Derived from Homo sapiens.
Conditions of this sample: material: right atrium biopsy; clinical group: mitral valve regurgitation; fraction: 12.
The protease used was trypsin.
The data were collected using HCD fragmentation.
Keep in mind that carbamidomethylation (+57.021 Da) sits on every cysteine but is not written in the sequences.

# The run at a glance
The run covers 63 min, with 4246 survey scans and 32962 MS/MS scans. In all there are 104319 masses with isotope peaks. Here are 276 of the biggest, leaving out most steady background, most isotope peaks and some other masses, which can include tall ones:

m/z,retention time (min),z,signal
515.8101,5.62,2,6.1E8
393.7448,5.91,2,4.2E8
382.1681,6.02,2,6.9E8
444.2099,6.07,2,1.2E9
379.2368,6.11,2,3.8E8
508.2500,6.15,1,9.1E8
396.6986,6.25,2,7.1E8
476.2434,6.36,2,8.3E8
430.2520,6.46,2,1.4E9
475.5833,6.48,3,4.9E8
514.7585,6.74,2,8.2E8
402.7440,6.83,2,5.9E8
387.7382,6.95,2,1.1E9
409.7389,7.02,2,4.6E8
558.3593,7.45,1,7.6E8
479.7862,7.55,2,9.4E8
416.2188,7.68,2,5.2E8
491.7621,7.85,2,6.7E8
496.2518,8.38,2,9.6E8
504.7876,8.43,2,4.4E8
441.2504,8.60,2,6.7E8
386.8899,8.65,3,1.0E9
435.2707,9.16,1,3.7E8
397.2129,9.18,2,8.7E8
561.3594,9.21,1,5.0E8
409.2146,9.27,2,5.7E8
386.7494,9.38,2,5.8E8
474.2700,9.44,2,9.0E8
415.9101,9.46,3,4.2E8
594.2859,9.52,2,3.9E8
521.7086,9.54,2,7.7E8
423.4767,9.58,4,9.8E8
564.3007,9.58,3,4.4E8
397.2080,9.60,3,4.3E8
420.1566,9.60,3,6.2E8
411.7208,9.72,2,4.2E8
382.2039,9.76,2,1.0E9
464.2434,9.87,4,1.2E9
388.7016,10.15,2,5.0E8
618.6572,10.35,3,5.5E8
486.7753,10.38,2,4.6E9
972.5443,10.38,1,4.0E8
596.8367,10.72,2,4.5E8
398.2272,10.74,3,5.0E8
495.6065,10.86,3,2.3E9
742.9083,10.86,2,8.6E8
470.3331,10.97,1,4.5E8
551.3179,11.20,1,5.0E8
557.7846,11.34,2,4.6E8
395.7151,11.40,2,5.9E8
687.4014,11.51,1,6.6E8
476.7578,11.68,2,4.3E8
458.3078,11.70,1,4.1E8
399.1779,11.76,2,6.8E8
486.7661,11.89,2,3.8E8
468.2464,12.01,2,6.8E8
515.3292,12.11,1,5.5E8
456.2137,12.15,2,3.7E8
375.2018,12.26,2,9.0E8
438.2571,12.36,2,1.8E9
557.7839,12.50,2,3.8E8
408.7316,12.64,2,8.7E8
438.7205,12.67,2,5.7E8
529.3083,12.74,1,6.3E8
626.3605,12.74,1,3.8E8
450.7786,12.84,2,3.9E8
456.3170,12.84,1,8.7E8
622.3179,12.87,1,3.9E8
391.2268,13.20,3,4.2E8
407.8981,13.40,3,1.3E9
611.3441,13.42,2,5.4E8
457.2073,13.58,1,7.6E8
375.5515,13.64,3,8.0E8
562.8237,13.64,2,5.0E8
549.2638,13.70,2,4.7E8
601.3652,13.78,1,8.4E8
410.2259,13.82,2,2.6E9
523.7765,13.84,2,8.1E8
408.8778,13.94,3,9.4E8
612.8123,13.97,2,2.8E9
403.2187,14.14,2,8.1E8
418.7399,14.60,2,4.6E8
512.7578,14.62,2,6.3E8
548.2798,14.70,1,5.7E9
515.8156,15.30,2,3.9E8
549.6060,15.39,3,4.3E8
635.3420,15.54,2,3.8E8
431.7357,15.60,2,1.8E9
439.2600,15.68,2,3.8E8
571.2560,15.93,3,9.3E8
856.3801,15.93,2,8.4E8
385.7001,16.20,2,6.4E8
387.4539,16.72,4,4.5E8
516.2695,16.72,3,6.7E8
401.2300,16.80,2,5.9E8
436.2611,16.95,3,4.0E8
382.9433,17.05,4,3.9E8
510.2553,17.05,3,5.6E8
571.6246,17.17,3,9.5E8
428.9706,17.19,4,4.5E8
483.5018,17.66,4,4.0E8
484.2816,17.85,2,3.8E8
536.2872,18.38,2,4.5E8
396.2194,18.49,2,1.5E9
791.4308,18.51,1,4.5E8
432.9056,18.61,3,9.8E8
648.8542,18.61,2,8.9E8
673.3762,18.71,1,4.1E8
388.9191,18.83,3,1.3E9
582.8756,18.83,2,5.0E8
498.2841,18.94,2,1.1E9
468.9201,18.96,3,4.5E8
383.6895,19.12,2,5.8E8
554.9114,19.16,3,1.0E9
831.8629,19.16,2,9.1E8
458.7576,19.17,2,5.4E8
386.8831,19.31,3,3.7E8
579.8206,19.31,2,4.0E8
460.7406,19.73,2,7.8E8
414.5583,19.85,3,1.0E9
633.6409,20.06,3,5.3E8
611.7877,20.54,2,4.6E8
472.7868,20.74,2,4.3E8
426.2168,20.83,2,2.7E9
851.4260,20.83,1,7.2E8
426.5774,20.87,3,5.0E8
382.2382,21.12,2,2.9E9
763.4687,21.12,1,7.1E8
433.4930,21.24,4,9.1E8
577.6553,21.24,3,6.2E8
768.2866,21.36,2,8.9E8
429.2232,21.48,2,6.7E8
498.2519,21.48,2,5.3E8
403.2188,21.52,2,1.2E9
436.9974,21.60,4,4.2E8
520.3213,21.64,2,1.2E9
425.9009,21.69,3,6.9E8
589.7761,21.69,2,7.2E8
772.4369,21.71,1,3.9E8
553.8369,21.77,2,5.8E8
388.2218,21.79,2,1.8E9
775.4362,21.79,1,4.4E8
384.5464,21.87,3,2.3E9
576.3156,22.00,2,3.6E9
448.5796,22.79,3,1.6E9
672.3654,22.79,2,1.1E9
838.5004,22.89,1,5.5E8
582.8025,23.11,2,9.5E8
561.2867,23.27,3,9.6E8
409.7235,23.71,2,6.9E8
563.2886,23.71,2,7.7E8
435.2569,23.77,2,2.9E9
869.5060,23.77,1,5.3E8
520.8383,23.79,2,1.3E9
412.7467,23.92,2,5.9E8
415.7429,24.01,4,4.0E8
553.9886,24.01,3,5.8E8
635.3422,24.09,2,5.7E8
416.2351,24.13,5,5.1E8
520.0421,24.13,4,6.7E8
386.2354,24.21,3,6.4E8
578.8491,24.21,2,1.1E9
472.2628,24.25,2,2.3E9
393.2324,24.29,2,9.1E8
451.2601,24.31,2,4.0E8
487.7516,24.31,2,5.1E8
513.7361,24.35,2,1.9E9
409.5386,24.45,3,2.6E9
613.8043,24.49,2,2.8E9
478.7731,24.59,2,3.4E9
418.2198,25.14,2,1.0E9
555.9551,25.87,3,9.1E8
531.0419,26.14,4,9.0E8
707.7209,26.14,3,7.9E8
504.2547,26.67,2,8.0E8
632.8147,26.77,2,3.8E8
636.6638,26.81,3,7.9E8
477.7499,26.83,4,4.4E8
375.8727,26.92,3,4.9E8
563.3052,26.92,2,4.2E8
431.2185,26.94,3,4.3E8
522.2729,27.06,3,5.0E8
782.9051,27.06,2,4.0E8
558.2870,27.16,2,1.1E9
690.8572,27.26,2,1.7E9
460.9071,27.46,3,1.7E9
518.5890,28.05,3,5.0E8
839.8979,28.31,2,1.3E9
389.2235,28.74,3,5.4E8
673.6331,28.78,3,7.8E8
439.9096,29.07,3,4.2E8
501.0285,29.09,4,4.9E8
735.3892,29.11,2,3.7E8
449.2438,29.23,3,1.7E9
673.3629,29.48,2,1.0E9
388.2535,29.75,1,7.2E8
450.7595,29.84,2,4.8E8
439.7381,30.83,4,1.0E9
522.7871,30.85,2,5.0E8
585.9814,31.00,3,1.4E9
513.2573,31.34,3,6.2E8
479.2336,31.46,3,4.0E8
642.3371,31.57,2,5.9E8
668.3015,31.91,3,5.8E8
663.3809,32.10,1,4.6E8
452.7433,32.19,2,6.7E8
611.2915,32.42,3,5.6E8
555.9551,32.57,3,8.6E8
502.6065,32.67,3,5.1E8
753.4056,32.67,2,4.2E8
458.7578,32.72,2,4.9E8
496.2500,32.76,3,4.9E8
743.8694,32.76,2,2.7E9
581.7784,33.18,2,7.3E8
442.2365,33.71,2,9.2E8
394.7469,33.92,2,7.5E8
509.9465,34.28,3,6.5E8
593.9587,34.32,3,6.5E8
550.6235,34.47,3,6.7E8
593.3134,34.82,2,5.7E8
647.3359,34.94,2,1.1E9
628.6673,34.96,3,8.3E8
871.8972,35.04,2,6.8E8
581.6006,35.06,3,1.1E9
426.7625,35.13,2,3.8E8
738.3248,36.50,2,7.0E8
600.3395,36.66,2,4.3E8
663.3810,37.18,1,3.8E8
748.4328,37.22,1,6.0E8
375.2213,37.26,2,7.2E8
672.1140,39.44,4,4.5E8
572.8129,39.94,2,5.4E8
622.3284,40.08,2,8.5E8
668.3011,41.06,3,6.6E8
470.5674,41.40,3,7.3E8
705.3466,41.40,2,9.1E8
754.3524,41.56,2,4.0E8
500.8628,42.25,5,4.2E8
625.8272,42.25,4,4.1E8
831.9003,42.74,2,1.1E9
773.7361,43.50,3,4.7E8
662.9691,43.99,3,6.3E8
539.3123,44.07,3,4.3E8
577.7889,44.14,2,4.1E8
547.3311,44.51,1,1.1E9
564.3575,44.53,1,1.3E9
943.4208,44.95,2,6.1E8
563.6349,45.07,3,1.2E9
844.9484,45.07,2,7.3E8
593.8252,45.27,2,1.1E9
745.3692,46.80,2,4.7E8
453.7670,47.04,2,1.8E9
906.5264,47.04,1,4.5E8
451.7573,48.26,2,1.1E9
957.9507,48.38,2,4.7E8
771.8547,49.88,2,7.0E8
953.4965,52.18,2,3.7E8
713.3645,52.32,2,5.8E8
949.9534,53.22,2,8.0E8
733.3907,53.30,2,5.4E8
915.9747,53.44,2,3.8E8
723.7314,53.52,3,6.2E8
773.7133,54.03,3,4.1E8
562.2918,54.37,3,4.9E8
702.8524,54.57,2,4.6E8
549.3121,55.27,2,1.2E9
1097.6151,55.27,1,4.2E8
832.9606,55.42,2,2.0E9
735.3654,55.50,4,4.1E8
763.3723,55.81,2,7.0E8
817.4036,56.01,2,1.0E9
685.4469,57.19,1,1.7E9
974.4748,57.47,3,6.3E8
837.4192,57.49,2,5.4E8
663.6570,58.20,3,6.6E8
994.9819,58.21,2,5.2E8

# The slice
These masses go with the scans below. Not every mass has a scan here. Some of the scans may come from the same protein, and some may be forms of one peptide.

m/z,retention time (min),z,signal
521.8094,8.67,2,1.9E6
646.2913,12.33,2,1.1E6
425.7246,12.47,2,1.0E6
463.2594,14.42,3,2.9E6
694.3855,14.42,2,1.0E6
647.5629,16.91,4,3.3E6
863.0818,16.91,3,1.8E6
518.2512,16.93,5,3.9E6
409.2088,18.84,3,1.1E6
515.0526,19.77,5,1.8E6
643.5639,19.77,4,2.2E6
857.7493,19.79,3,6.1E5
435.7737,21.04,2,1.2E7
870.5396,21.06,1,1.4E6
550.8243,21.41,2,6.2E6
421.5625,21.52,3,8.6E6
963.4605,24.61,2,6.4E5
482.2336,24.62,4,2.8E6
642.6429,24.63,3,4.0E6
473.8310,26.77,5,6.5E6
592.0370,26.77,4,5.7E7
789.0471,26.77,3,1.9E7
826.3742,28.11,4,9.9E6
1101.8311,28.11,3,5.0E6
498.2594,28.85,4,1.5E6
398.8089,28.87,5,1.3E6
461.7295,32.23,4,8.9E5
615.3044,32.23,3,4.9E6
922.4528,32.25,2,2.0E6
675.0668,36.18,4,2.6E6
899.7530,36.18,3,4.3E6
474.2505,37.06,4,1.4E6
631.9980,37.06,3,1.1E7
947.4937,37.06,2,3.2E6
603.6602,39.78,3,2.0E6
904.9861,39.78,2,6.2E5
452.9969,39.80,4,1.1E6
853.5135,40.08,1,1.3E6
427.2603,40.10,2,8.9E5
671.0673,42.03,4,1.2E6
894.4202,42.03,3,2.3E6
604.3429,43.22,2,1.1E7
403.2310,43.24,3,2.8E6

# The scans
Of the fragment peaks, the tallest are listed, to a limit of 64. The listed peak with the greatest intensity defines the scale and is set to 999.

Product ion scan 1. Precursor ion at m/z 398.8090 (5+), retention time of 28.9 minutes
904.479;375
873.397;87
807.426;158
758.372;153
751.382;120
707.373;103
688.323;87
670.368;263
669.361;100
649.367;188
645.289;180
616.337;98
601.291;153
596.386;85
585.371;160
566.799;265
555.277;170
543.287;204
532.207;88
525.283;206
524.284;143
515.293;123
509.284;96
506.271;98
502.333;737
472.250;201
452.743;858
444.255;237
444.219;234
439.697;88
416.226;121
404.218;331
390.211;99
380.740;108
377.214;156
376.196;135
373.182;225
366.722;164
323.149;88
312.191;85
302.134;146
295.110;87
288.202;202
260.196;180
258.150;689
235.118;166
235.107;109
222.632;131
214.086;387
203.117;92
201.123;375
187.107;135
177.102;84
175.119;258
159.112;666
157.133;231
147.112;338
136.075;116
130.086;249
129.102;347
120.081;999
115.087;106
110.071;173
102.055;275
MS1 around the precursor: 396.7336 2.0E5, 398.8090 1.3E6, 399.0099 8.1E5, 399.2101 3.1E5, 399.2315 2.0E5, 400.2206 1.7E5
Assignments: 102.055 (Imm-E), 110.071 (Imm-H), 129.102 (y1-18), 130.086 (y1-17), 147.112 (y1), 260.196 (y2), 302.134 (SVD internal), 373.182 (SRE internal), 404.218 (y6^2), 416.226 (a4), 444.219 (b4), 452.743 (y7^2), 472.250 (SREV internal), 509.284 (y8^2), 515.293 (a5), 532.207 (PHCH internal), 543.287 (b5), 566.799 (y9^2), 616.337 (y10^2), 645.289 (PHCHL internal), 670.368 (y5), 758.372 (PHCHLI internal), 807.426 (y6), 904.479 (y7)
Peptide call: ASREVESVDLPHCHLIK 0.99
Source protein: Serum paraoxonase/arylesterase 2 (PON2, Q15165)

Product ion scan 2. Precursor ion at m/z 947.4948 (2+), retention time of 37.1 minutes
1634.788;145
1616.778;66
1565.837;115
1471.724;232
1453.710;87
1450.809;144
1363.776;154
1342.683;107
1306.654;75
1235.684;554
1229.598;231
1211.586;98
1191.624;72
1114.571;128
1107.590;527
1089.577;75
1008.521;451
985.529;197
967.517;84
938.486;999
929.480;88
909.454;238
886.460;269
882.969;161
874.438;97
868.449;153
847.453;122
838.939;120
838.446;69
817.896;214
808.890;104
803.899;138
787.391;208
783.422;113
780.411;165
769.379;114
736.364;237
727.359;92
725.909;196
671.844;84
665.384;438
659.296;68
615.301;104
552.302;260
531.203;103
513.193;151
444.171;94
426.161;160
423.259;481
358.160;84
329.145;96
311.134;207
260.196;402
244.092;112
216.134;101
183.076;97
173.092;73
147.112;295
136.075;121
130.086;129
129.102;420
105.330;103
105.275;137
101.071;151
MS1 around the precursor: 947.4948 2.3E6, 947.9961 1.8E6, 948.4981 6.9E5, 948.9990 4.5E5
Assignments: 101.071 (Imm-Q), 129.102 (y1-18), 130.086 (y1-17), 136.075 (Imm-Y), 147.112 (y1), 173.092 (a2), 183.076 (b2-18), 216.134 (SK internal), 244.092 (QD internal), 260.196 (y2), 311.134 (b3-18), 329.145 (b3), 358.160 (EDI internal), 423.259 (y3), 426.161 (b4-18), 444.171 (b4), 513.193 (b5-18), 531.203 (b5), 552.302 (y4), 615.301 (b11^2), 659.296 (b6), 665.384 (y5), 671.844 (b12^2), 725.909 (y12^2), 727.359 (b13-18^2), 736.364 (b13^2), 769.379 (b7-18), 780.411 (y6), 783.422 (y13^2), 787.391 (b7), 808.890 (b14-18^2), 817.896 (b14^2), 838.446 (y14-18^2), 838.939 (y14-17^2), 847.453 (y14^2), 868.449 (b8-18), 874.438 (b15^2), 882.969 (y15^2), 886.460 (b8), 909.454 (y7), 938.486 (precursor-18^2), 967.517 (b9-18), 985.529 (b9), 1008.521 (y8), 1089.577 (y9-18), 1107.590 (y9), 1114.571 (b10), 1211.586 (b11-18), 1229.598 (b11), 1235.684 (y10), 1342.683 (b12), 1363.776 (y11), 1450.809 (y12), 1453.710 (b13-18), 1471.724 (b13), 1565.837 (y13), 1616.778 (b14-18), 1634.788 (b14)
Peptide call: EAQDSKKVVEDIEYLK 0.99
Source protein: NADH dehydrogenase [ubiquinone] 1 alpha subcomplex subunit 10, mitochondrial (NDUFA10, O95299)

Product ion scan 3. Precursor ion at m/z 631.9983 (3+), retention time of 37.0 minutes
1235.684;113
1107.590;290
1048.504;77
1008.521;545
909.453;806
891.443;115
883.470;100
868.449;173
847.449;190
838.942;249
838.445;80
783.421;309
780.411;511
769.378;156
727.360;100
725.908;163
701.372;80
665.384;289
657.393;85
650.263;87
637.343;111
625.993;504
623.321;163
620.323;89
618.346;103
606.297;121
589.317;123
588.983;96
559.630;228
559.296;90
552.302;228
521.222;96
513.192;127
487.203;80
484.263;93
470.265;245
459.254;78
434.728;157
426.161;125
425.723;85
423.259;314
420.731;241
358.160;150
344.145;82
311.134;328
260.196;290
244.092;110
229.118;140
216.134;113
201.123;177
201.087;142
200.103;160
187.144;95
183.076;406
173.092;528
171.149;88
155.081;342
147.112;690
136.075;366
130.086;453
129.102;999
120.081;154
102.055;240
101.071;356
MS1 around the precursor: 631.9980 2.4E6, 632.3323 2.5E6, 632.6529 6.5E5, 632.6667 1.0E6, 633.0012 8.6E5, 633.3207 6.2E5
Same neutral mass as scan 2, at another charge and at about the same time. Recurring here: that scan's y6, y7, y8, y9, y10, y12^2, y13^2 and y14^2.
Assignments: 101.071 (Imm-Q), 102.055 (a1), 129.102 (y1-18), 130.086 (y1-17), 136.075 (Imm-Y), 147.112 (y1), 173.092 (a2), 183.076 (b2-18), 200.103 (AQ internal), 201.087 (b2), 201.123 (VE-28 internal), 216.134 (SK internal), 229.118 (VE internal), 244.092 (QD internal), 260.196 (y2), 311.134 (b3-18), 344.145 (VED internal), 358.160 (EDI internal), 423.259 (y3), 426.161 (b4-18), 434.728 (b8-18^2), 459.254 (DSKK internal), 484.263 (b9-18^2), 487.203 (EDIE internal), 513.192 (b5-18), 521.222 (DIEY internal), 552.302 (y4), 588.983 (y15^3), 589.317 (y15^3 M+1), 606.297 (b11-18^2), 618.346 (y10^2), 625.993 (precursor-18^3), 665.384 (y5), 725.908 (y12^2), 727.360 (b13-18^2), 769.378 (b7-18), 780.411 (y6), 783.421 (y13^2), 838.445 (y14-18^2), 838.942 (y14-17^2), 847.449 (y14^2), 868.449 (b8-18), 891.443 (y7-18), 909.453 (y7), 1008.521 (y8), 1107.590 (y9), 1235.684 (y10)
Peptide call: EAQDSKKVVEDIEYLK 0.99
Source protein: NADH dehydrogenase [ubiquinone] 1 alpha subcomplex subunit 10, mitochondrial (NDUFA10, O95299)

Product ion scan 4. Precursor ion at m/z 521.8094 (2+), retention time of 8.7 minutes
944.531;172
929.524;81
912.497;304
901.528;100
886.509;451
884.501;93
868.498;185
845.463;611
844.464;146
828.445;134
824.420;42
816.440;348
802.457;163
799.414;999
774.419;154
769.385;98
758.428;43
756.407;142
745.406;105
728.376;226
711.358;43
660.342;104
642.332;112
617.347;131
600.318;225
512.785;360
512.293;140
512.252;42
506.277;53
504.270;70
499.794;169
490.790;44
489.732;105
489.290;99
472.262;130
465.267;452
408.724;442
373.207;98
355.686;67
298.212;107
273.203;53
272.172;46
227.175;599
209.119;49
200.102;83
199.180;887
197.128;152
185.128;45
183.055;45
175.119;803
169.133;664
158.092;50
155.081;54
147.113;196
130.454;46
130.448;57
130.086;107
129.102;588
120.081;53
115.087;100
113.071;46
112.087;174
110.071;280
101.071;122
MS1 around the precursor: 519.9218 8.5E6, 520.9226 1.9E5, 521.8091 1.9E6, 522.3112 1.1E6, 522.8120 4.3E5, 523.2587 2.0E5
Assignments: 101.071 (Imm-Q), 112.087 (Imm-R-17), 158.092 (y1-17), 175.119 (y1), 185.128 (LA internal), 199.180 (a2), 200.102 (AQ internal), 227.175 (b2), 298.212 (b3), 373.207 (y6^2), 408.724 (y7^2), 465.267 (y8^2), 472.262 (y4-17), 489.290 (y4), 600.318 (y5-17), 617.347 (y5), 728.376 (y6-17), 745.406 (y6), 799.414 (y7-17), 816.440 (y7), 868.498 (b8), 912.497 (y8-17), 929.524 (y8)
Peptide call: ILAQQTGRR 0.99
Source protein: sn-1-specific diacylglycerol lipase ABHD11 (ABHD11, Q8NFV4)

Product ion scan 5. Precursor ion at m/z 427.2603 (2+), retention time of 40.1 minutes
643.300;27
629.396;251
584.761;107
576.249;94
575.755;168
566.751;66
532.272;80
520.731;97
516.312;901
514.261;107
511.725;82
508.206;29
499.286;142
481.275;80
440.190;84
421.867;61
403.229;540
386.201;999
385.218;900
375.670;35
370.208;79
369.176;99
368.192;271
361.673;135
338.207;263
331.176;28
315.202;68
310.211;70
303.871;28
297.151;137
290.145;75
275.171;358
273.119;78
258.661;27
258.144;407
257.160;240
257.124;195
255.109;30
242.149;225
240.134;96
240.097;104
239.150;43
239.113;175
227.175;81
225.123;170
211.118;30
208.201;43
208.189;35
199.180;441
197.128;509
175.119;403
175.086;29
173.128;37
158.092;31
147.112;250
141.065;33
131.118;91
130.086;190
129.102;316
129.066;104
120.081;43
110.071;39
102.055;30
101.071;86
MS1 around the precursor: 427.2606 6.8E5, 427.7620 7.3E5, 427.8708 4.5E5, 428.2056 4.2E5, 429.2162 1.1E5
Assignments: 101.071 (Imm-Q), 129.102 (y1-18), 130.086 (y1-17), 147.112 (y1), 197.128 (a2), 199.180 (LL-28 internal), 225.123 (b2), 227.175 (LL internal), 242.149 (IQ internal), 257.124 (QQ internal), 257.160 (y2-18), 258.144 (y2-17), 258.661 (y4^2), 275.171 (y2), 310.211 (a3), 315.202 (y5^2), 338.207 (b3), 370.208 (IQQ internal), 385.218 (y3-18), 386.201 (y3-17), 403.229 (y3), 499.286 (y4-17), 516.312 (y4), 629.396 (y5)
Peptide call: [Gln->pyro-Glu]-QLLIQQK 0.95
Source protein: Early endosome antigen 1 (EEA1, Q15075) (or a close relative)

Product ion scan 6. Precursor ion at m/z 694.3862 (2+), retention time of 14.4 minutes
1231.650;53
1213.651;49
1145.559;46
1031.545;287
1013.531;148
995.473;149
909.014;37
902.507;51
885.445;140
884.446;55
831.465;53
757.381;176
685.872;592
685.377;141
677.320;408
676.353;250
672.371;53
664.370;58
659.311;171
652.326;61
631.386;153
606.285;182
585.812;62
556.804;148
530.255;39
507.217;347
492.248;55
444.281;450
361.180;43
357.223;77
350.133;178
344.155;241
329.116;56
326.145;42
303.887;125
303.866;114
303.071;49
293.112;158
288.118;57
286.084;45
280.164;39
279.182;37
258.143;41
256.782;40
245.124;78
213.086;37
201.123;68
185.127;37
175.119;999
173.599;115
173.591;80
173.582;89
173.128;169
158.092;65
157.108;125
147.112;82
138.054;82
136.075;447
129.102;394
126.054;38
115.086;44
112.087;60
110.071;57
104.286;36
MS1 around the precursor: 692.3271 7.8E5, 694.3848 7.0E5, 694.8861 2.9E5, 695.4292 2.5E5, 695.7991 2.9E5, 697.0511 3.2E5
Assignments: 112.087 (Imm-R-17), 157.108 (y1-18), 158.092 (y1-17), 173.128 (a2), 175.119 (y1), 201.123 (b2), 357.223 (b3), 556.804 (b10^2), 585.812 (y10-17^2), 631.386 (y5), 685.377 (precursor-18^2), 685.872 (precursor-17^2), 757.381 (b7), 831.465 (y7), 885.445 (b8), 902.507 (y8), 1013.531 (b9), 1031.545 (y9), 1213.651 (b11)
Peptide call: SLREAAEQKVTR 0.99
Source protein: Early endosome antigen 1 (EEA1, Q15075)

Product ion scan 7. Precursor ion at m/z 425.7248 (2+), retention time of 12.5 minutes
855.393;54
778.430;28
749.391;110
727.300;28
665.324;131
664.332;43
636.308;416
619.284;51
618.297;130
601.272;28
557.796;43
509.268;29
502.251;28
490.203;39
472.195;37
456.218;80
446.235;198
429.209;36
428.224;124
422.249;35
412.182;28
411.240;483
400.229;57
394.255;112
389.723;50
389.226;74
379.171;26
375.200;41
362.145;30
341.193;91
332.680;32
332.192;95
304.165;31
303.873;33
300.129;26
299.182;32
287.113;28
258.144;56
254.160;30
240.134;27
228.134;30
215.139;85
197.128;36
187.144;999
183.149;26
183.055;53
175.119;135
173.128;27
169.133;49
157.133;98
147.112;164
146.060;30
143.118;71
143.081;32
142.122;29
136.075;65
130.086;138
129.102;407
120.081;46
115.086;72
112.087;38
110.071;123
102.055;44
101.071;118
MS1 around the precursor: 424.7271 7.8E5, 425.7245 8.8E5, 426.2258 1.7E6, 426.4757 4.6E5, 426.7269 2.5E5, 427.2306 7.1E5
Assignments: 101.071 (Imm-Q), 129.102 (y1-18), 130.086 (y1-17), 147.112 (y1), 187.144 (a2), 197.128 (b2-18), 215.139 (b2), 258.144 (y2-17), 300.129 (NGQ internal), 304.165 (LW[Trp->Kynurenin] internal), 332.192 (y3), 362.145 (W[Trp->Kynurenin]NG internal), 375.200 (y6^2), 428.224 (y4-18), 429.209 (y4-17), 446.235 (y4), 490.203 (W[Trp->Kynurenin]NGQ internal), 619.284 (y5-17), 636.308 (y5), 749.391 (y6)
Peptide call: TLW[Trp->Kynurenin]NGQK 0.90
Source protein: Adenylyl cyclase-associated protein 1 (CAP1, Q01518)

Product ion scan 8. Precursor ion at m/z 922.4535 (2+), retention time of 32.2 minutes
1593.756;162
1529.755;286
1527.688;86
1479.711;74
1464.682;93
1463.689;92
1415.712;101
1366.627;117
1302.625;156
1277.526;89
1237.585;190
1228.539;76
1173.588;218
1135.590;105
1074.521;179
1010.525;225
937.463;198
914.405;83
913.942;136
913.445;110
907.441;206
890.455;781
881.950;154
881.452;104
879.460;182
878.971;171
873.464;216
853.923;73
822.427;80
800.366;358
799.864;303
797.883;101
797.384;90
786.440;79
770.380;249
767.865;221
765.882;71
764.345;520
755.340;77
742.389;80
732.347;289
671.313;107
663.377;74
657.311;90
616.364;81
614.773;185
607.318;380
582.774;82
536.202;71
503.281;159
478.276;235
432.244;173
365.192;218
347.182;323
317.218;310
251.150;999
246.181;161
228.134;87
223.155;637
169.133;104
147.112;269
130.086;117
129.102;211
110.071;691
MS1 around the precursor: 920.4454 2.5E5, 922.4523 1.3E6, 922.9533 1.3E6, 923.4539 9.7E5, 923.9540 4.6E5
Assignments: 110.071 (Imm-H), 129.102 (y1-18), 130.086 (y1-17), 147.112 (y1), 223.155 (a2), 228.134 (LN internal), 246.181 (y2), 251.150 (b2), 317.218 (y3), 347.182 (b3-18), 365.192 (b3), 432.244 (y4), 478.276 (b4), 503.281 (y5), 607.318 (b5), 614.773 (b10^2), 616.364 (y6), 671.313 (b11^2), 742.389 (a6), 755.340 (b13-18^2), 764.345 (b13^2), 770.380 (b6), 797.384 (y14^2), 797.883 (y14^2 M+1), 799.864 (b14^2), 800.366 (b14^2 M+1), 853.923 (y15^2), 873.464 (y9-64), 890.455 (precursor-64^2), 907.441 (b7), 913.445 (precursor-18^2), 913.942 (precursor-17^2), 937.463 (y9), 1010.525 (y10-64), 1074.521 (y10), 1173.588 (y11-64), 1228.539 (b10), 1237.585 (y11), 1302.625 (y12-64), 1366.627 (y12), 1415.712 (y13-64), 1463.689 (b13-64), 1464.682 (b13-64 M+1), 1479.711 (y13), 1527.688 (b13), 1529.755 (y14-64), 1593.756 (y14)
Peptide call: HLNLEYHSSM[Oxidation]IADAVK 0.99
Source protein: Isocitrate dehydrogenase [NAD] subunit beta, mitochondrial (IDH3B, O43837)

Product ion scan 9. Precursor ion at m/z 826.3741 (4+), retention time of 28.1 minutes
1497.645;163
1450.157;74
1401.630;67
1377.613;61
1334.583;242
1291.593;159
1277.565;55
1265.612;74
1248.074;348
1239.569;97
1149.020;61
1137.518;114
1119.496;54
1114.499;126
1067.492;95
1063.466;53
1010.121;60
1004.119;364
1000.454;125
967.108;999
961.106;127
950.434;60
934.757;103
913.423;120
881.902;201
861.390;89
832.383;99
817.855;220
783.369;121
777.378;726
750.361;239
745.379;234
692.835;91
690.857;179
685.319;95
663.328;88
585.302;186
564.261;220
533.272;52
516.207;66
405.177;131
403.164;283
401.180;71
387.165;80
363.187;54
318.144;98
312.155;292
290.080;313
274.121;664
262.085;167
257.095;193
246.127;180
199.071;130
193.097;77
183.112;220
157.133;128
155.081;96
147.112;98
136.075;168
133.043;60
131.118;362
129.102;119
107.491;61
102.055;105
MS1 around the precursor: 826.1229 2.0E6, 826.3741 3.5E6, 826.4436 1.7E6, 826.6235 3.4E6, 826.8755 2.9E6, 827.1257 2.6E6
Assignments: 102.055 (Imm-E), 129.102 (y1-18), 133.043 (Imm-C(cam)), 136.075 (Imm-Y), 147.112 (y1), 155.081 (PG internal), 246.127 (a2), 262.085 (CE-28 internal), 274.121 (b2), 290.080 (CE internal), 318.144 (PGY internal), 363.187 (y3), 403.164 (b3), 405.177 (PGYS internal), 564.261 (y5), 663.328 (y6), 750.361 (y7), 817.855 (y14^2), 832.383 (y21^3), 861.390 (y22^3), 881.902 (y15^2), 913.423 (y8), 934.757 (y24^3), 967.108 (y25^3), 1000.454 (y9), 1010.121 (y26^3), 1063.466 (y27^3), 1067.492 (y18^2), 1114.499 (y10), 1149.020 (y19^2), 1239.569 (y21-17^2), 1248.074 (y21^2), 1277.565 (y11), 1291.593 (y22^2), 1334.583 (y12), 1401.630 (y24^2), 1450.157 (y25^2), 1497.645 (y13)
Peptide call: ICEPGYSPTYKQDKHYGYNSYSVSNSEK isolated at M+1 0.99
Source protein: Cathepsin B (CTSB, P07858)

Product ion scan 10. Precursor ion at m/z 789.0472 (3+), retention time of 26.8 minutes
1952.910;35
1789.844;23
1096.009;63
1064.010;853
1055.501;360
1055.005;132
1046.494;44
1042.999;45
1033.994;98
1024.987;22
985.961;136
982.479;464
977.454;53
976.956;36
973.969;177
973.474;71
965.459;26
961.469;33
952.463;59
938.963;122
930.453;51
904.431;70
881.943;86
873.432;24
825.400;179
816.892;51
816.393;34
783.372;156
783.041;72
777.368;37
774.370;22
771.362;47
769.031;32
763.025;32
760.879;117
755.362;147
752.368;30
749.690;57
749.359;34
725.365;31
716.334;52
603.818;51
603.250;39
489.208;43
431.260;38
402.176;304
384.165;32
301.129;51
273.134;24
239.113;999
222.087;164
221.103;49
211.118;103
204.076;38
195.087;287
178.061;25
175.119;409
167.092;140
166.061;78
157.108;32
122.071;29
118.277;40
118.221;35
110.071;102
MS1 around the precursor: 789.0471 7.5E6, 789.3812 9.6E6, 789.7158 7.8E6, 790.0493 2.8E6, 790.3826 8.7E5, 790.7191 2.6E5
Assignments: 110.071 (Imm-H), 157.108 (y1-18), 175.119 (y1), 211.118 (a2), 221.103 (b2-18), 239.113 (b2), 273.134 (HY-28 internal), 301.129 (HY internal), 384.165 (b3-18), 402.176 (b3), 431.260 (y6^2), 489.208 (b4), 603.250 (b5), 603.818 (y9^2), 716.334 (b6), 725.365 (y11^2), 752.368 (y12-17^2), 755.362 (y18^3), 760.879 (y12^2), 783.041 (precursor-18^3), 783.372 (precursor-17^3), 816.393 (y13-18^2), 816.892 (y13-17^2), 825.400 (y13^2), 873.432 (y14-17^2), 881.943 (y14^2), 930.453 (y15-17^2), 938.963 (y15^2), 973.474 (y16-18^2), 973.969 (y16-17^2), 982.479 (y16^2), 1055.005 (y17-18^2), 1055.501 (y17-17^2), 1064.010 (y17^2), 1096.009 (b18^2)
Peptide call: THYSNIEANESEEVRQFRR 0.99
Source protein: Calpain small subunit 1 (CAPNS1, P04632)

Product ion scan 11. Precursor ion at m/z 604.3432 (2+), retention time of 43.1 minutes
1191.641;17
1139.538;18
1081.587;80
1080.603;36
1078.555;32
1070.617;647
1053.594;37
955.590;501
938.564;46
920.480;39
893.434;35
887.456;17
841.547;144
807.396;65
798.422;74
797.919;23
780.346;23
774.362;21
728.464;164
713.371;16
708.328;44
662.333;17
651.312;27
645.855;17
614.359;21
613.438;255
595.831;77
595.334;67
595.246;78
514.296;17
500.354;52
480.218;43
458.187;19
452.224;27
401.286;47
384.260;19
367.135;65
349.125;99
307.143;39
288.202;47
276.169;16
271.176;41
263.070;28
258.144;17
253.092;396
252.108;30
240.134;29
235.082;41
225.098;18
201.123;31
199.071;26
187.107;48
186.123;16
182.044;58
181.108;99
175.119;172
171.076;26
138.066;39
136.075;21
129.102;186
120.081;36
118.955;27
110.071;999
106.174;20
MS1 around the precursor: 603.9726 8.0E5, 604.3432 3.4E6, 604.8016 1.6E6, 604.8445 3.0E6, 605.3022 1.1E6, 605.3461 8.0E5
Assignments: 110.071 (Imm-H), 175.119 (y1), 225.098 (a2), 235.082 (b2-18), 253.092 (b2), 271.176 (y2-17), 288.202 (y2), 349.125 (b3-18), 367.135 (b3), 384.260 (y3-17), 401.286 (y3), 452.224 (a4), 458.187 (N[Deamidated]NLD internal), 480.218 (b4), 500.354 (y4), 595.246 (b5), 595.334 (precursor-18^2), 595.831 (precursor-17^2), 613.438 (y5), 708.328 (b6), 728.464 (y6), 807.396 (b7), 841.547 (y7), 920.480 (b8), 938.564 (y8-17), 955.590 (y8), 1053.594 (y9-17), 1070.617 (y9)
Peptide call: HN[Deamidated]NLDLVIIR 0.99
Source protein: Isocitrate dehydrogenase [NAD] subunit beta, mitochondrial (IDH3B, O43837)

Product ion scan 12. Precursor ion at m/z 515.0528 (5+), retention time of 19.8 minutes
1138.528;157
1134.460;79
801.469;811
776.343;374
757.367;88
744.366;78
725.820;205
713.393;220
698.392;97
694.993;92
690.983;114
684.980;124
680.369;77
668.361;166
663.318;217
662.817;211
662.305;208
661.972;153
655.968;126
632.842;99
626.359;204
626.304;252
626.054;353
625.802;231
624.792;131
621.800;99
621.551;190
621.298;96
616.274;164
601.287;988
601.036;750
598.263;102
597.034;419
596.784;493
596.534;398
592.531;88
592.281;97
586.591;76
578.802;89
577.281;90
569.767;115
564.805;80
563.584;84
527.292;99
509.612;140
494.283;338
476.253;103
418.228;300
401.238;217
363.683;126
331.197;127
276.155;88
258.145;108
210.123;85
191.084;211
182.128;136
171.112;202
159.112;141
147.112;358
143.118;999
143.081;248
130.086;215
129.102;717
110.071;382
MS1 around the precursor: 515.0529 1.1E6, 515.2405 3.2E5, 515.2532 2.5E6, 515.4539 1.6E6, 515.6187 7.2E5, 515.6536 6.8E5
Assignments: 110.071 (Imm-H), 129.102 (y1-18), 130.086 (y1-17), 143.118 (a2), 147.112 (y1), 171.112 (b2), 210.123 (b3-18), 258.145 (AVS internal), 331.197 (y3), 418.228 (y4), 563.584 (y15^3), 616.274 (y11-17^2), 624.792 (y11^2), 626.359 (b6), 680.369 (b7-17), 725.820 (y13^2), 776.343 (y14^2)
Peptide call: AVGRLEAVSHTSDMHRGYADSPSK 0.90
Source protein: Adenylyl cyclase-associated protein 1 (CAP1, Q01518)

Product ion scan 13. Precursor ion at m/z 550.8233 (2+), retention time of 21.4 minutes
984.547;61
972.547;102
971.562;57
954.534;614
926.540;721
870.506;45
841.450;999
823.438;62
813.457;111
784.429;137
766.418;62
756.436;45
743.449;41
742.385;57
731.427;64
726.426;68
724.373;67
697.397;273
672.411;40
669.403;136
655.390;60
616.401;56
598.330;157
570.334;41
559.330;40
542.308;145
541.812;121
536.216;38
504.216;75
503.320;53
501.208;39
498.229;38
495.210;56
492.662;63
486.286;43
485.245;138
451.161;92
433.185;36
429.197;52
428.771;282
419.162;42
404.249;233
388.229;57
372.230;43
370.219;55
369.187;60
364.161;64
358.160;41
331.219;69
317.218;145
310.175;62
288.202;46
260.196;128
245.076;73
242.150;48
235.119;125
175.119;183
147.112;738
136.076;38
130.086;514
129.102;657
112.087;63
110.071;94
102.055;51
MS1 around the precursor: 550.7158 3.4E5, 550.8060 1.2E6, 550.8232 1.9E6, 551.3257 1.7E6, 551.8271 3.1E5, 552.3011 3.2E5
Assignments: 112.087 (Imm-R-17), 129.102 (y1-18), 130.086 (y1-17), 147.112 (y1), 260.196 (y2), 317.218 (y3), 370.219 (b3), 404.249 (y4), 485.245 (b4), 486.286 (y5-17), 503.320 (y5), 542.308 (precursor-17^2), 570.334 (a5), 598.330 (b5), 616.401 (y6), 669.403 (a6), 697.397 (b6), 731.427 (y7), 756.436 (a7), 766.418 (b7-18), 784.429 (b7), 813.457 (a8), 823.438 (b8-18), 841.450 (b8), 870.506 (y8-17), 926.540 (a9), 954.534 (b9), 984.547 (y9-17)
Peptide call: VNRDIVSGLK 0.99
Source protein: Rho GDP-dissociation inhibitor 2 (ARHGDIB, P52566)

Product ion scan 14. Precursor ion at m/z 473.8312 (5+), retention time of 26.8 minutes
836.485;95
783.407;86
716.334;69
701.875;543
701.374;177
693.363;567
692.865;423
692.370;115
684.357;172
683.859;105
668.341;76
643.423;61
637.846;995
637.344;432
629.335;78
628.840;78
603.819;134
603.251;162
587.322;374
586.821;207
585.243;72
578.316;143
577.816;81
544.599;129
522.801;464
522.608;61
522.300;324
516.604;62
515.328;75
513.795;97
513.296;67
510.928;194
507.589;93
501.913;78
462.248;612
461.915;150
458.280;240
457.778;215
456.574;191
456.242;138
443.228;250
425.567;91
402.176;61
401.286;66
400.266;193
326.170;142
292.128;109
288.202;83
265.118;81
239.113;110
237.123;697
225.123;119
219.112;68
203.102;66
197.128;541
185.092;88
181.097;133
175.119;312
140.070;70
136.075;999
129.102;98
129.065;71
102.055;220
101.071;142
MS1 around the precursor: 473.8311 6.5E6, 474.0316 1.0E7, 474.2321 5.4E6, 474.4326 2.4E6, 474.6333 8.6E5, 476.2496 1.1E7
Same neutral mass as scan 10, at another charge and at about the same time. The peaks in common include scan 10's b2, b3, b5, b6, y1 and y9^2.
Assignments: 101.071 (Imm-Q), 102.055 (Imm-E), 136.075 (Imm-Y), 175.119 (y1), 239.113 (b2), 402.176 (b3), 507.589 (y12^3), 585.243 (b5-18), 603.251 (b5), 603.819 (y9^2), 668.341 (y10^2), 716.334 (b6)
Peptide call: THYSNIEANESEEVRQFRR 0.90
Source protein: Calpain small subunit 1 (CAPNS1, P04632)

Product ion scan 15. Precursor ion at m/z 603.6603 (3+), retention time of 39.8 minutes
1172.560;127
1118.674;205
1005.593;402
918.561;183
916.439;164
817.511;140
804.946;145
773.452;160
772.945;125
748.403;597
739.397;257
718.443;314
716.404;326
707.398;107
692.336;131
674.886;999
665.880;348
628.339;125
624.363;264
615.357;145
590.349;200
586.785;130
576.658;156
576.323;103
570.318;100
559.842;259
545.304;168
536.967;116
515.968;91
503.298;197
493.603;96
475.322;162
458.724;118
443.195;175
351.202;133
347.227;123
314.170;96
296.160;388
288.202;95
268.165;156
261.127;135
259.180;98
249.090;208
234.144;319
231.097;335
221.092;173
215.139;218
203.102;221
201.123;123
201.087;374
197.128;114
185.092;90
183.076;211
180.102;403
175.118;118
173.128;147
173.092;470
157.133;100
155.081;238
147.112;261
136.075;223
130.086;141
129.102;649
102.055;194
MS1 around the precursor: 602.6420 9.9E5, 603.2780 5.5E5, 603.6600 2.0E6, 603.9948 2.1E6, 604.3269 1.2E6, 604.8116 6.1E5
Assignments: 102.055 (a1), 129.102 (y1-18), 130.086 (y1-17), 147.112 (y1), 173.092 (a2), 173.128 (LS-28 internal), 183.076 (b2-18), 201.087 (b2), 201.123 (LS internal), 203.102 (TE-28 internal), 231.097 (TE internal), 234.144 (y2), 249.090 (M[Oxidation]T internal), 261.127 (LM[Oxidation] internal), 296.160 (b3-18), 314.170 (b3), 347.227 (y3), 443.195 (b4-18), 475.322 (y4), 503.298 (y9^2), 536.967 (y14^3), 559.842 (y10^2), 590.349 (y5), 615.357 (y11-18^2), 624.363 (y11^2), 665.880 (y12-18^2), 674.886 (y12^2), 716.404 (y13-64^2), 718.443 (y6), 739.397 (y13-18^2), 748.403 (y13^2), 772.945 (y14-64^2), 773.452 (y14-64^2 M+1), 804.946 (y14^2), 817.511 (y7), 918.561 (y8), 1005.593 (y9), 1118.674 (y10)
Peptide call: EALM[Oxidation]TELSTVKDKLSK 0.99
Source protein: Early endosome antigen 1 (EEA1, Q15075)

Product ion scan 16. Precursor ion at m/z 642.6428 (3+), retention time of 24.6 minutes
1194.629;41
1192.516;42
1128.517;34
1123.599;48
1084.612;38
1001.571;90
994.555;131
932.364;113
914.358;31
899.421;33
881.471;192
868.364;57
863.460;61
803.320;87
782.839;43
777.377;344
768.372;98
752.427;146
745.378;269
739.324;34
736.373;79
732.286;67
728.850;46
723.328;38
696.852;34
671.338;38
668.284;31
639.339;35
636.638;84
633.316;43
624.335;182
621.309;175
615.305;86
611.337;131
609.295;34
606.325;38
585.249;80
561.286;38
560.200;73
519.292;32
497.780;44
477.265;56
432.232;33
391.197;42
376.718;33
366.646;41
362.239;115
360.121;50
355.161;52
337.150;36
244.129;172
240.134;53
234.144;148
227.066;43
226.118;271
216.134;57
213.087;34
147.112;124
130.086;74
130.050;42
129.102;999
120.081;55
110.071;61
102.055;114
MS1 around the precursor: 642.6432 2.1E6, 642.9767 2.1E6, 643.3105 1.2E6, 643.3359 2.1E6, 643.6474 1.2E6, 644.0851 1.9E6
Assignments: 102.055 (a1), 120.081 (Imm-F), 129.102 (y1-18), 130.050 (b1), 130.086 (y1-17), 147.112 (y1), 213.087 (PD internal), 216.134 (y2-18), 227.066 (b2-18), 234.144 (y2), 244.129 (DK internal), 355.161 (b3-18), 360.121 (PDM[Oxidation] internal), 362.239 (y3), 366.646 (b6^2), 376.718 (y6^2), 391.197 (KFD internal), 432.232 (y7-18^2), 477.265 (y4), 497.780 (y8^2), 519.292 (KFDK internal), 560.200 (PDM[Oxidation]AE internal), 561.286 (y14^3), 585.249 (b5), 606.325 (y5-18), 621.309 (precursor-64^3), 624.335 (y5), 636.638 (precursor-18^3), 639.339 (y11-64^2), 668.284 (b6-64), 671.338 (y11^2), 696.852 (y12-64^2), 728.850 (y12^2), 732.286 (b6), 739.324 (b7-64), 745.378 (y13-64^2), 752.427 (y6), 768.372 (y13-18^2), 777.377 (y13^2), 782.839 (b13^2), 803.320 (b7), 863.460 (y7-18), 868.364 (b8-64), 881.471 (y7), 914.358 (b8-18), 932.364 (b8), 994.555 (y8), 1123.599 (y9), 1194.629 (y10)
Peptide call: [Acetyl]-SDKPDM[Oxidation]AEIEKFDKSK 0.99
Source protein: Thymosin beta-4 (TMSB4X, P62328)

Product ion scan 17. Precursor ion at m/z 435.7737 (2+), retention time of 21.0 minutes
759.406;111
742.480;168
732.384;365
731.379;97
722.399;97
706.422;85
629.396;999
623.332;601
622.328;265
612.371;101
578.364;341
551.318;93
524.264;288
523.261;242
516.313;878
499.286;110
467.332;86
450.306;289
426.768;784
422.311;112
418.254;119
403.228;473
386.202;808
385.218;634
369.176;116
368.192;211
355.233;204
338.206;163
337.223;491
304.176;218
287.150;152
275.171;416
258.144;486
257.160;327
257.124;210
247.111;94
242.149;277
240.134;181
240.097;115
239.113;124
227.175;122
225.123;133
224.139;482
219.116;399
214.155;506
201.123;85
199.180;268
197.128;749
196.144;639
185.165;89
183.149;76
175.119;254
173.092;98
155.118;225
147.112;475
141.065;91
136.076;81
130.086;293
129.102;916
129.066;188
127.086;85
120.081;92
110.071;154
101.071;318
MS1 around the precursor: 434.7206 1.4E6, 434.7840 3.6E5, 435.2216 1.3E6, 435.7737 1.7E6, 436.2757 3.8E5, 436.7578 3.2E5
Against scan 5, the neutral mass is about 17.03 Da heavier. Shared peaks include that scan's y1, y2, y3, y4 and y5. Shifted by that mass: that scan's b2 to 242.149, b3 to 355.233.
Assignments: 101.071 (a1), 129.102 (y1-18), 130.086 (y1-17), 147.112 (y1), 199.180 (LL-28 internal), 214.155 (a2), 224.139 (b2-18), 225.123 (b2-17), 227.175 (LL internal), 242.149 (b2), 257.124 (QQ internal), 257.160 (y2-18), 258.144 (y2-17), 275.171 (y2), 337.223 (b3-18), 338.206 (b3-17), 355.233 (b3), 385.218 (y3-18), 386.202 (y3-17), 403.228 (y3), 426.768 (precursor-18^2), 450.306 (b4-18), 499.286 (y4-17), 516.313 (y4), 578.364 (b5-18), 612.371 (y5-17), 629.396 (y5), 706.422 (b6-18), 742.480 (y6)
Peptide call: QLLIQQK 0.98
Source protein: Early endosome antigen 1 (EEA1, Q15075) (or a close relative)

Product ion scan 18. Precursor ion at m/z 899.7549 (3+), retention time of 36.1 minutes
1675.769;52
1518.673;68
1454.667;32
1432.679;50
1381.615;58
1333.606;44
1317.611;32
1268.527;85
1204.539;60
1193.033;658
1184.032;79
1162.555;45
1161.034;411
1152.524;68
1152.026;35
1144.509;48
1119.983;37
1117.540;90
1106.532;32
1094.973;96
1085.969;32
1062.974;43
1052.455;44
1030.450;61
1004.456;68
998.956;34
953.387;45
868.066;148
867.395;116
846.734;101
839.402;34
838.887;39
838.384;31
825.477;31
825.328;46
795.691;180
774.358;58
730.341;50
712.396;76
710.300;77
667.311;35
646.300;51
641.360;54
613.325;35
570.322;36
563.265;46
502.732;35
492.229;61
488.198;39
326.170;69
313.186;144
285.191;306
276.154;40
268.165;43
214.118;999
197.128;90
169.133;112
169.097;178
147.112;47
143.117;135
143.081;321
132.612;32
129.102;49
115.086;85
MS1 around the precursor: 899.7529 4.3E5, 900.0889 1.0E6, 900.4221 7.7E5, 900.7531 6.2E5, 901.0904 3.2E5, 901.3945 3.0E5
Assignments: 115.086 (a2), 129.102 (y1-18), 143.081 (b2), 147.112 (y1), 169.133 (VP-28 internal), 197.128 (VP internal), 214.118 (b3), 268.165 (AVP internal), 276.154 (y2), 285.191 (a4), 313.186 (b4), 326.170 (PVE internal), 492.229 (y4), 563.265 (y5), 646.300 (y6-64), 710.300 (y6), 730.341 (PVEFQE internal), 825.328 (y7), 953.387 (y8), 1030.450 (y17^2), 1052.455 (y9), 1062.974 (y18-64^2), 1085.969 (y18-18^2), 1094.973 (y18^2), 1144.509 (y19^2), 1161.034 (y20-64^2), 1162.555 (b11-17), 1184.032 (y20-18^2), 1193.033 (y20^2), 1268.527 (y11), 1317.611 (y12-64), 1381.615 (y12), 1454.667 (y13-64), 1518.673 (y13)
Peptide call: AAAVPVEFQEHHLSEVQN[Deamidated]M[Oxidation]ASEEK 0.95
Source protein: Isocitrate dehydrogenase [NAD] subunit beta, mitochondrial (IDH3B, O43837)

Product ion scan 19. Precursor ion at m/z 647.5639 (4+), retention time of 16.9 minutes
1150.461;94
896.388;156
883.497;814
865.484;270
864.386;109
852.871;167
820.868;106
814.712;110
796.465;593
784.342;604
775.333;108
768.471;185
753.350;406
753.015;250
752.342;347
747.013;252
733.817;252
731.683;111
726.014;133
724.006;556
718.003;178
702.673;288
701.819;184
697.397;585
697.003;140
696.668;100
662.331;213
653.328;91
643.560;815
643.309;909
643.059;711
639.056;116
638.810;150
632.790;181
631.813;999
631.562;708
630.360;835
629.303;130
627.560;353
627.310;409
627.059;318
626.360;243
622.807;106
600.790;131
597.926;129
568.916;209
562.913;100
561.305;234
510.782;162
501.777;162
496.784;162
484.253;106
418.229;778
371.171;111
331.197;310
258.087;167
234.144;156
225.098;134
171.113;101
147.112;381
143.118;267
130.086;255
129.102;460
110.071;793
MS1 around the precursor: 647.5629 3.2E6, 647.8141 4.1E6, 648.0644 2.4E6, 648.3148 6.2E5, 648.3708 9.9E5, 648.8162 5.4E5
Against scan 12, this peptide measures about 16.00 Da heavier. The peaks in common include scan 12's b2, b6, y1, y3 and y4. Shifted by that mass, divided by the ion's charge: scan 12's y11^2 to 632.790, y13^2 to 733.817, y14^2 to 784.342, y15^3 to 568.916.
Assignments: 110.071 (Imm-H), 129.102 (y1-18), 130.086 (y1-17), 143.118 (a2), 147.112 (y1), 171.113 (b2), 225.098 (SH internal), 234.144 (y2), 331.197 (y3), 418.229 (y4), 501.777 (b10-18^2), 510.782 (b10^2), 561.305 (b11^2), 568.916 (y15^3), 597.926 (y16^3), 600.790 (y11-64^2), 626.360 (b6), 631.562 (precursor-64^4), 631.813 (precursor-64^4 M+1), 632.790 (y11^2), 643.059 (precursor-18^4), 643.309 (precursor-17^4), 643.560 (precursor-17^4 M+1), 653.328 (b13-18^2), 662.331 (b13^2), 697.397 (b7), 701.819 (y13-64^2), 724.006 (b20^3), 733.817 (y13^2), 752.342 (y14-64^2), 753.015 (b21^3), 753.350 (b21^3 M+1), 768.471 (a8), 775.333 (y14-18^2), 784.342 (y14^2), 796.465 (b8), 820.868 (y15-64^2), 852.871 (y15^2), 864.386 (y16-64^2), 865.484 (b9-18), 883.497 (b9), 896.388 (y16^2)
Peptide call: AVGRLEAVSHTSDM[Oxidation]HRGYADSPSK 0.99
Source protein: Adenylyl cyclase-associated protein 1 (CAP1, Q01518)

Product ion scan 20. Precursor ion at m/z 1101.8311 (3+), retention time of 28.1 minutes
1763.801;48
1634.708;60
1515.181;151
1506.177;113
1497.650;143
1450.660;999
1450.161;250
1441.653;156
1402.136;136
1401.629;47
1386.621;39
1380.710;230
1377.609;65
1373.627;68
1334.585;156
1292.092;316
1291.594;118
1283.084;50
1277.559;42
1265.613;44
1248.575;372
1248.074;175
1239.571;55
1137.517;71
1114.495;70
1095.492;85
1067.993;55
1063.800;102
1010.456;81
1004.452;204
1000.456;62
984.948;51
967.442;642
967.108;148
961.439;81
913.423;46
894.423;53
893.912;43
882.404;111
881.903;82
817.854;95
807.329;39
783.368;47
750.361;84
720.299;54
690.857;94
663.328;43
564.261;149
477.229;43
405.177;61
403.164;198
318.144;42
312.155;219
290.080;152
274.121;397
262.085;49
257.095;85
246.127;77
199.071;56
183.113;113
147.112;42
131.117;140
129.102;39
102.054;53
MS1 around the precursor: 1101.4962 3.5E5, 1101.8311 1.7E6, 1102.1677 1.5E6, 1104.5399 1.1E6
Assignments: 102.054 (Imm-E), 129.102 (y1-18), 147.112 (y1), 246.127 (a2), 274.121 (b2), 318.144 (PGY internal), 403.164 (b3), 405.177 (PGYS internal), 477.229 (y4), 564.261 (y5), 663.328 (y6), 720.299 (b6), 750.361 (y7), 807.329 (b7), 817.854 (y14^2), 881.903 (y15^2), 882.404 (y15^2 M+1), 893.912 (b15-18^2), 913.423 (y8), 967.108 (y25^3), 967.442 (y25^3 M+1), 1000.456 (y9), 1004.452 (b17-17^2), 1095.492 (precursor-17^3), 1114.495 (y10), 1239.571 (y21-17^2), 1248.074 (y21^2), 1248.575 (y21^2 M+1), 1277.559 (y11), 1283.084 (y22-17^2), 1291.594 (y22^2), 1292.092 (y22^2 M+1), 1334.585 (y12), 1401.629 (y24^2), 1402.136 (y24^2 M+1), 1441.653 (y25-17^2), 1450.161 (y25^2), 1450.660 (y25^2 M+1), 1497.650 (y13), 1506.177 (y26-17^2), 1634.708 (y14)
Peptide call: ICEPGYSPTYKQDKHYGYNSYSVSNSEK isolated at M+2 0.90; or ICEPGYSPTYKQ[Deamidated]DKHYGYNSYSVSNSEK isolated at M+1 0.10
Deamidation and a 13C precursor both add about 1 Da.
Source protein: Cathepsin B (CTSB, P07858)

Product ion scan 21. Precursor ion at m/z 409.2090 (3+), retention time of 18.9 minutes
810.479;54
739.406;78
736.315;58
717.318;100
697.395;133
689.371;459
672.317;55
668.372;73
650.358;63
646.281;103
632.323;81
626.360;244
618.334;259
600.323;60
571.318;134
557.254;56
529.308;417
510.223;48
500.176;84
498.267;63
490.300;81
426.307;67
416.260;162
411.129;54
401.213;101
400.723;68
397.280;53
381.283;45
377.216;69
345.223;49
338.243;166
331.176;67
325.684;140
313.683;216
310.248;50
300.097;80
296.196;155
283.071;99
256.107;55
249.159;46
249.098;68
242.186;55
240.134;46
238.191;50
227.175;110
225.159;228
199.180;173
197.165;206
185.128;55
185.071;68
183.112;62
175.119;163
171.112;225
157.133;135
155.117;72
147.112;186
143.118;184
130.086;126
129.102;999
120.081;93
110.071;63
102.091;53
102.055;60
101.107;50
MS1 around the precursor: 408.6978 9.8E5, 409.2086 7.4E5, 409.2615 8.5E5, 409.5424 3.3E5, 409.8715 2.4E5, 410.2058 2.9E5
Assignments: 101.107 (a1), 102.055 (Imm-E), 120.081 (Imm-F), 129.102 (y1-18), 130.086 (y1-17), 147.112 (y1), 377.216 (b3), 490.300 (b4), 510.223 (y4), 672.317 (y6-64), 736.315 (y6)
Peptide call: KTFLPEM[Oxidation]SEK 0.90
Source protein: NADH dehydrogenase [ubiquinone] 1 alpha subcomplex subunit 10, mitochondrial (NDUFA10, O95299)

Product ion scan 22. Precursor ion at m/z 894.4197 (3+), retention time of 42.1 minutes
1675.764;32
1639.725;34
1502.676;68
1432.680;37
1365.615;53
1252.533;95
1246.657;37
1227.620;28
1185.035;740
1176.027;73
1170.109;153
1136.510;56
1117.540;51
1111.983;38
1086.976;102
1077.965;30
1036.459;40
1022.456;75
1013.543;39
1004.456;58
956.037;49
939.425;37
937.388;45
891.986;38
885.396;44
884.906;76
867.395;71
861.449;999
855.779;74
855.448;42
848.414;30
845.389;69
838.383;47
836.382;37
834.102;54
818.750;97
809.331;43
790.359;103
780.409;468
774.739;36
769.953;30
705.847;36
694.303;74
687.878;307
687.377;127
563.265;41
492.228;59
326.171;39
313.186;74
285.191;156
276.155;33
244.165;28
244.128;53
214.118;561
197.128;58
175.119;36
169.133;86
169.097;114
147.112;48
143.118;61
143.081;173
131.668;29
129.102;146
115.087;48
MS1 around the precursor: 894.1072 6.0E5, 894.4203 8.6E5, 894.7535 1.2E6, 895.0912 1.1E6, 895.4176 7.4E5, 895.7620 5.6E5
Against scan 18, this peptide measures about 16.01 Da lighter. Recurring here: scan 18's b2, b3, b4, y1, y2, y4 and y5. Moved by the same mass: that scan's y6 to 694.303, y7 to 809.331, y8 to 937.388, y9 to 1036.459, y11 to 1252.533.
Assignments: 115.087 (a2), 129.102 (y1-18), 143.081 (b2), 147.112 (y1), 214.118 (b3), 276.155 (y2), 285.191 (a4), 313.186 (b4), 326.171 (PVE internal), 492.228 (y4), 563.265 (y5), 694.303 (y6), 809.331 (y7), 937.388 (y8), 1022.456 (y17^2), 1036.459 (y9), 1077.965 (y18-18^2), 1086.976 (y18^2), 1136.510 (y19^2), 1176.027 (y20-18^2), 1185.035 (y20^2), 1252.533 (y11), 1365.615 (y12), 1502.676 (y13), 1639.725 (y14)
Peptide call: AAAVPVEFQEHHLSEVQN[Deamidated]MASEEK 0.95
Source protein: Isocitrate dehydrogenase [NAD] subunit beta, mitochondrial (IDH3B, O43837)

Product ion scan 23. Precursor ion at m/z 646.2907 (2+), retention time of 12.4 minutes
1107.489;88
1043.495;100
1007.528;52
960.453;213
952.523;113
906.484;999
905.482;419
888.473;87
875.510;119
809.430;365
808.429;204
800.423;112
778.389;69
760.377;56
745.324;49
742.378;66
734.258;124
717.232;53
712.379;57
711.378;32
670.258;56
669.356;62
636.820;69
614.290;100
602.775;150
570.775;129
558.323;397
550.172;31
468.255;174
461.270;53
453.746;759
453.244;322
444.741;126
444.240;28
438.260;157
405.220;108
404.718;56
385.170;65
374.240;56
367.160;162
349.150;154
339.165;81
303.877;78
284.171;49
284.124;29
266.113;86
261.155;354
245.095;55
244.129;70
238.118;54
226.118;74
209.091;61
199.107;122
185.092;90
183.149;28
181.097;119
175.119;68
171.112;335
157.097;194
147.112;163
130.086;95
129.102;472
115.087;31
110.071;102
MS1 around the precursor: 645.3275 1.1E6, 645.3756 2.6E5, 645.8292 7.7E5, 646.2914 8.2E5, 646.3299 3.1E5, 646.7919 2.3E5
Assignments: 129.102 (y1-18), 130.086 (y1-17), 147.112 (y1), 157.097 (a2), 185.092 (b2), 244.129 (y2-17), 261.155 (y2), 374.240 (y3), 444.240 (y4-17), 461.270 (y4), 550.172 (M[Oxidation]CNQ internal), 558.323 (y5), 570.775 (y10-64^2), 602.775 (y10^2), 614.290 (precursor-64^2), 669.356 (y6-17), 670.258 (b6-64), 717.232 (b6-17), 734.258 (b6), 800.423 (y7), 960.453 (y8), 1043.495 (y9-64), 1107.489 (y9)
Peptide call: SPM[Oxidation]CNQPSINK 0.99
Source protein: 3',5'-cyclic-AMP phosphodiesterase 4D (PDE4D, Q08499)

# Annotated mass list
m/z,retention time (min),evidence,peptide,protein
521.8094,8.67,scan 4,ILAQQTGRR,ABHD11
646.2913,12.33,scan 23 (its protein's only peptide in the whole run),SPM[Oxidation]CNQPSINK,PDE4D (rests on one peptide)
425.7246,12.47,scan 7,TLW[Trp->Kynurenin]NGQK,CAP1
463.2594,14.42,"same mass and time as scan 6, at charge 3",SLREAAEQKVTR,EEA1
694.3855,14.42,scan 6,SLREAAEQKVTR,EEA1
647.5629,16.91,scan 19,AVGRLEAVSHTSDM[Oxidation]HRGYADSPSK,CAP1
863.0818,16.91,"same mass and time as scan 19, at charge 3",AVGRLEAVSHTSDM[Oxidation]HRGYADSPSK,CAP1
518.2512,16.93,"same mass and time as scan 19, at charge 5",AVGRLEAVSHTSDM[Oxidation]HRGYADSPSK,CAP1
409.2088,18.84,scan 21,KTFLPEM[Oxidation]SEK,NDUFA10
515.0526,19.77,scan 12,AVGRLEAVSHTSDMHRGYADSPSK,CAP1
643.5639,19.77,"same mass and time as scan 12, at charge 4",AVGRLEAVSHTSDMHRGYADSPSK,CAP1
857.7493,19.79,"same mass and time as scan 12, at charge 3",AVGRLEAVSHTSDMHRGYADSPSK,CAP1
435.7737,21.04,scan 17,QLLIQQK,EEA1 (or a close relative)
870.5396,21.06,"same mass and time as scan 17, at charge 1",QLLIQQK,EEA1 (or a close relative)
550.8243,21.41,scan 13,VNRDIVSGLK,ARHGDIB
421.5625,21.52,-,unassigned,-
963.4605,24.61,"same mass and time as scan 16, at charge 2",[Acetyl]-SDKPDM[Oxidation]AEIEKFDKSK,TMSB4X
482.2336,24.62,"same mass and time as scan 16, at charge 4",[Acetyl]-SDKPDM[Oxidation]AEIEKFDKSK,TMSB4X
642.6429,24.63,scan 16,[Acetyl]-SDKPDM[Oxidation]AEIEKFDKSK,TMSB4X
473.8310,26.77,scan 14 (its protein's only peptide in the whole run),THYSNIEANESEEVRQFRR,CAPNS1 (rests on one peptide)
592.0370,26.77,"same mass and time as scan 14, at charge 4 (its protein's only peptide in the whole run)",THYSNIEANESEEVRQFRR,CAPNS1 (rests on one peptide)
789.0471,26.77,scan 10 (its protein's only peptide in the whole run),THYSNIEANESEEVRQFRR,CAPNS1 (rests on one peptide)
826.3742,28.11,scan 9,ICEPGYSPTYKQDKHYGYNSYSVSNSEK isolated at M+1,CTSB
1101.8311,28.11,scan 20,ICEPGYSPTYKQDKHYGYNSYSVSNSEK isolated at M+2,CTSB
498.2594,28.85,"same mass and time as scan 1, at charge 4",ASREVESVDLPHCHLIK,PON2
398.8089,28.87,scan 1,ASREVESVDLPHCHLIK,PON2
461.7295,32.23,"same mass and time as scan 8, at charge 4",HLNLEYHSSM[Oxidation]IADAVK,IDH3B
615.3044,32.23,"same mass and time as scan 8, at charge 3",HLNLEYHSSM[Oxidation]IADAVK,IDH3B
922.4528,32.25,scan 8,HLNLEYHSSM[Oxidation]IADAVK,IDH3B
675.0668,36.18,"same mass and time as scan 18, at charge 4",AAAVPVEFQEHHLSEVQN[Deamidated]M[Oxidation]ASEEK,IDH3B
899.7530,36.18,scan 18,AAAVPVEFQEHHLSEVQN[Deamidated]M[Oxidation]ASEEK,IDH3B
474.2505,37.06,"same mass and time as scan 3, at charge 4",EAQDSKKVVEDIEYLK,NDUFA10
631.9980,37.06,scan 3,EAQDSKKVVEDIEYLK,NDUFA10
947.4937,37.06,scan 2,EAQDSKKVVEDIEYLK,NDUFA10
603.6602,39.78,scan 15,EALM[Oxidation]TELSTVKDKLSK,EEA1
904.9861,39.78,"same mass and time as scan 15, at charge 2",EALM[Oxidation]TELSTVKDKLSK,EEA1
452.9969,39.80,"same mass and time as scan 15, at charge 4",EALM[Oxidation]TELSTVKDKLSK,EEA1
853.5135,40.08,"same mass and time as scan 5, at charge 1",[Gln->pyro-Glu]-QLLIQQK,EEA1 (or a close relative)
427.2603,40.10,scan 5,[Gln->pyro-Glu]-QLLIQQK,EEA1 (or a close relative)
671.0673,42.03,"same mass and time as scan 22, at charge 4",AAAVPVEFQEHHLSEVQN[Deamidated]MASEEK,IDH3B
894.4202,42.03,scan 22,AAAVPVEFQEHHLSEVQN[Deamidated]MASEEK,IDH3B
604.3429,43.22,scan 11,HN[Deamidated]NLDLVIIR,IDH3B
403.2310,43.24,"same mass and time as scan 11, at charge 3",HN[Deamidated]NLDLVIIR,IDH3B

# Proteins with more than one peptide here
- Scans 2, 3 and 21: 2 peptides of NADH dehydrogenase [ubiquinone] 1 alpha subcomplex subunit 10, mitochondrial (NDUFA10, O95299). These scans cover residues 243-252 and 262-277 of its 355 residues.
- Scans 5, 6, 15 and 17: 3 peptides of Early endosome antigen 1 (EEA1, Q15075). These scans cover residues 184-195, 849-864 and 1166-1172 of its 1411 residues. 1 of the peptides could also come from a close relative.
- Scans 7, 12 and 19: 2 peptides of Adenylyl cyclase-associated protein 1 (CAP1, Q01518). These scans cover residues 14-37 and 459-465 of its 475 residues.
- Scans 8, 11, 18 and 22: 3 peptides of Isocitrate dehydrogenase [NAD] subunit beta, mitochondrial (IDH3B, O43837). These scans cover residues 73-96, 155-164 and 335-350 of its 385 residues.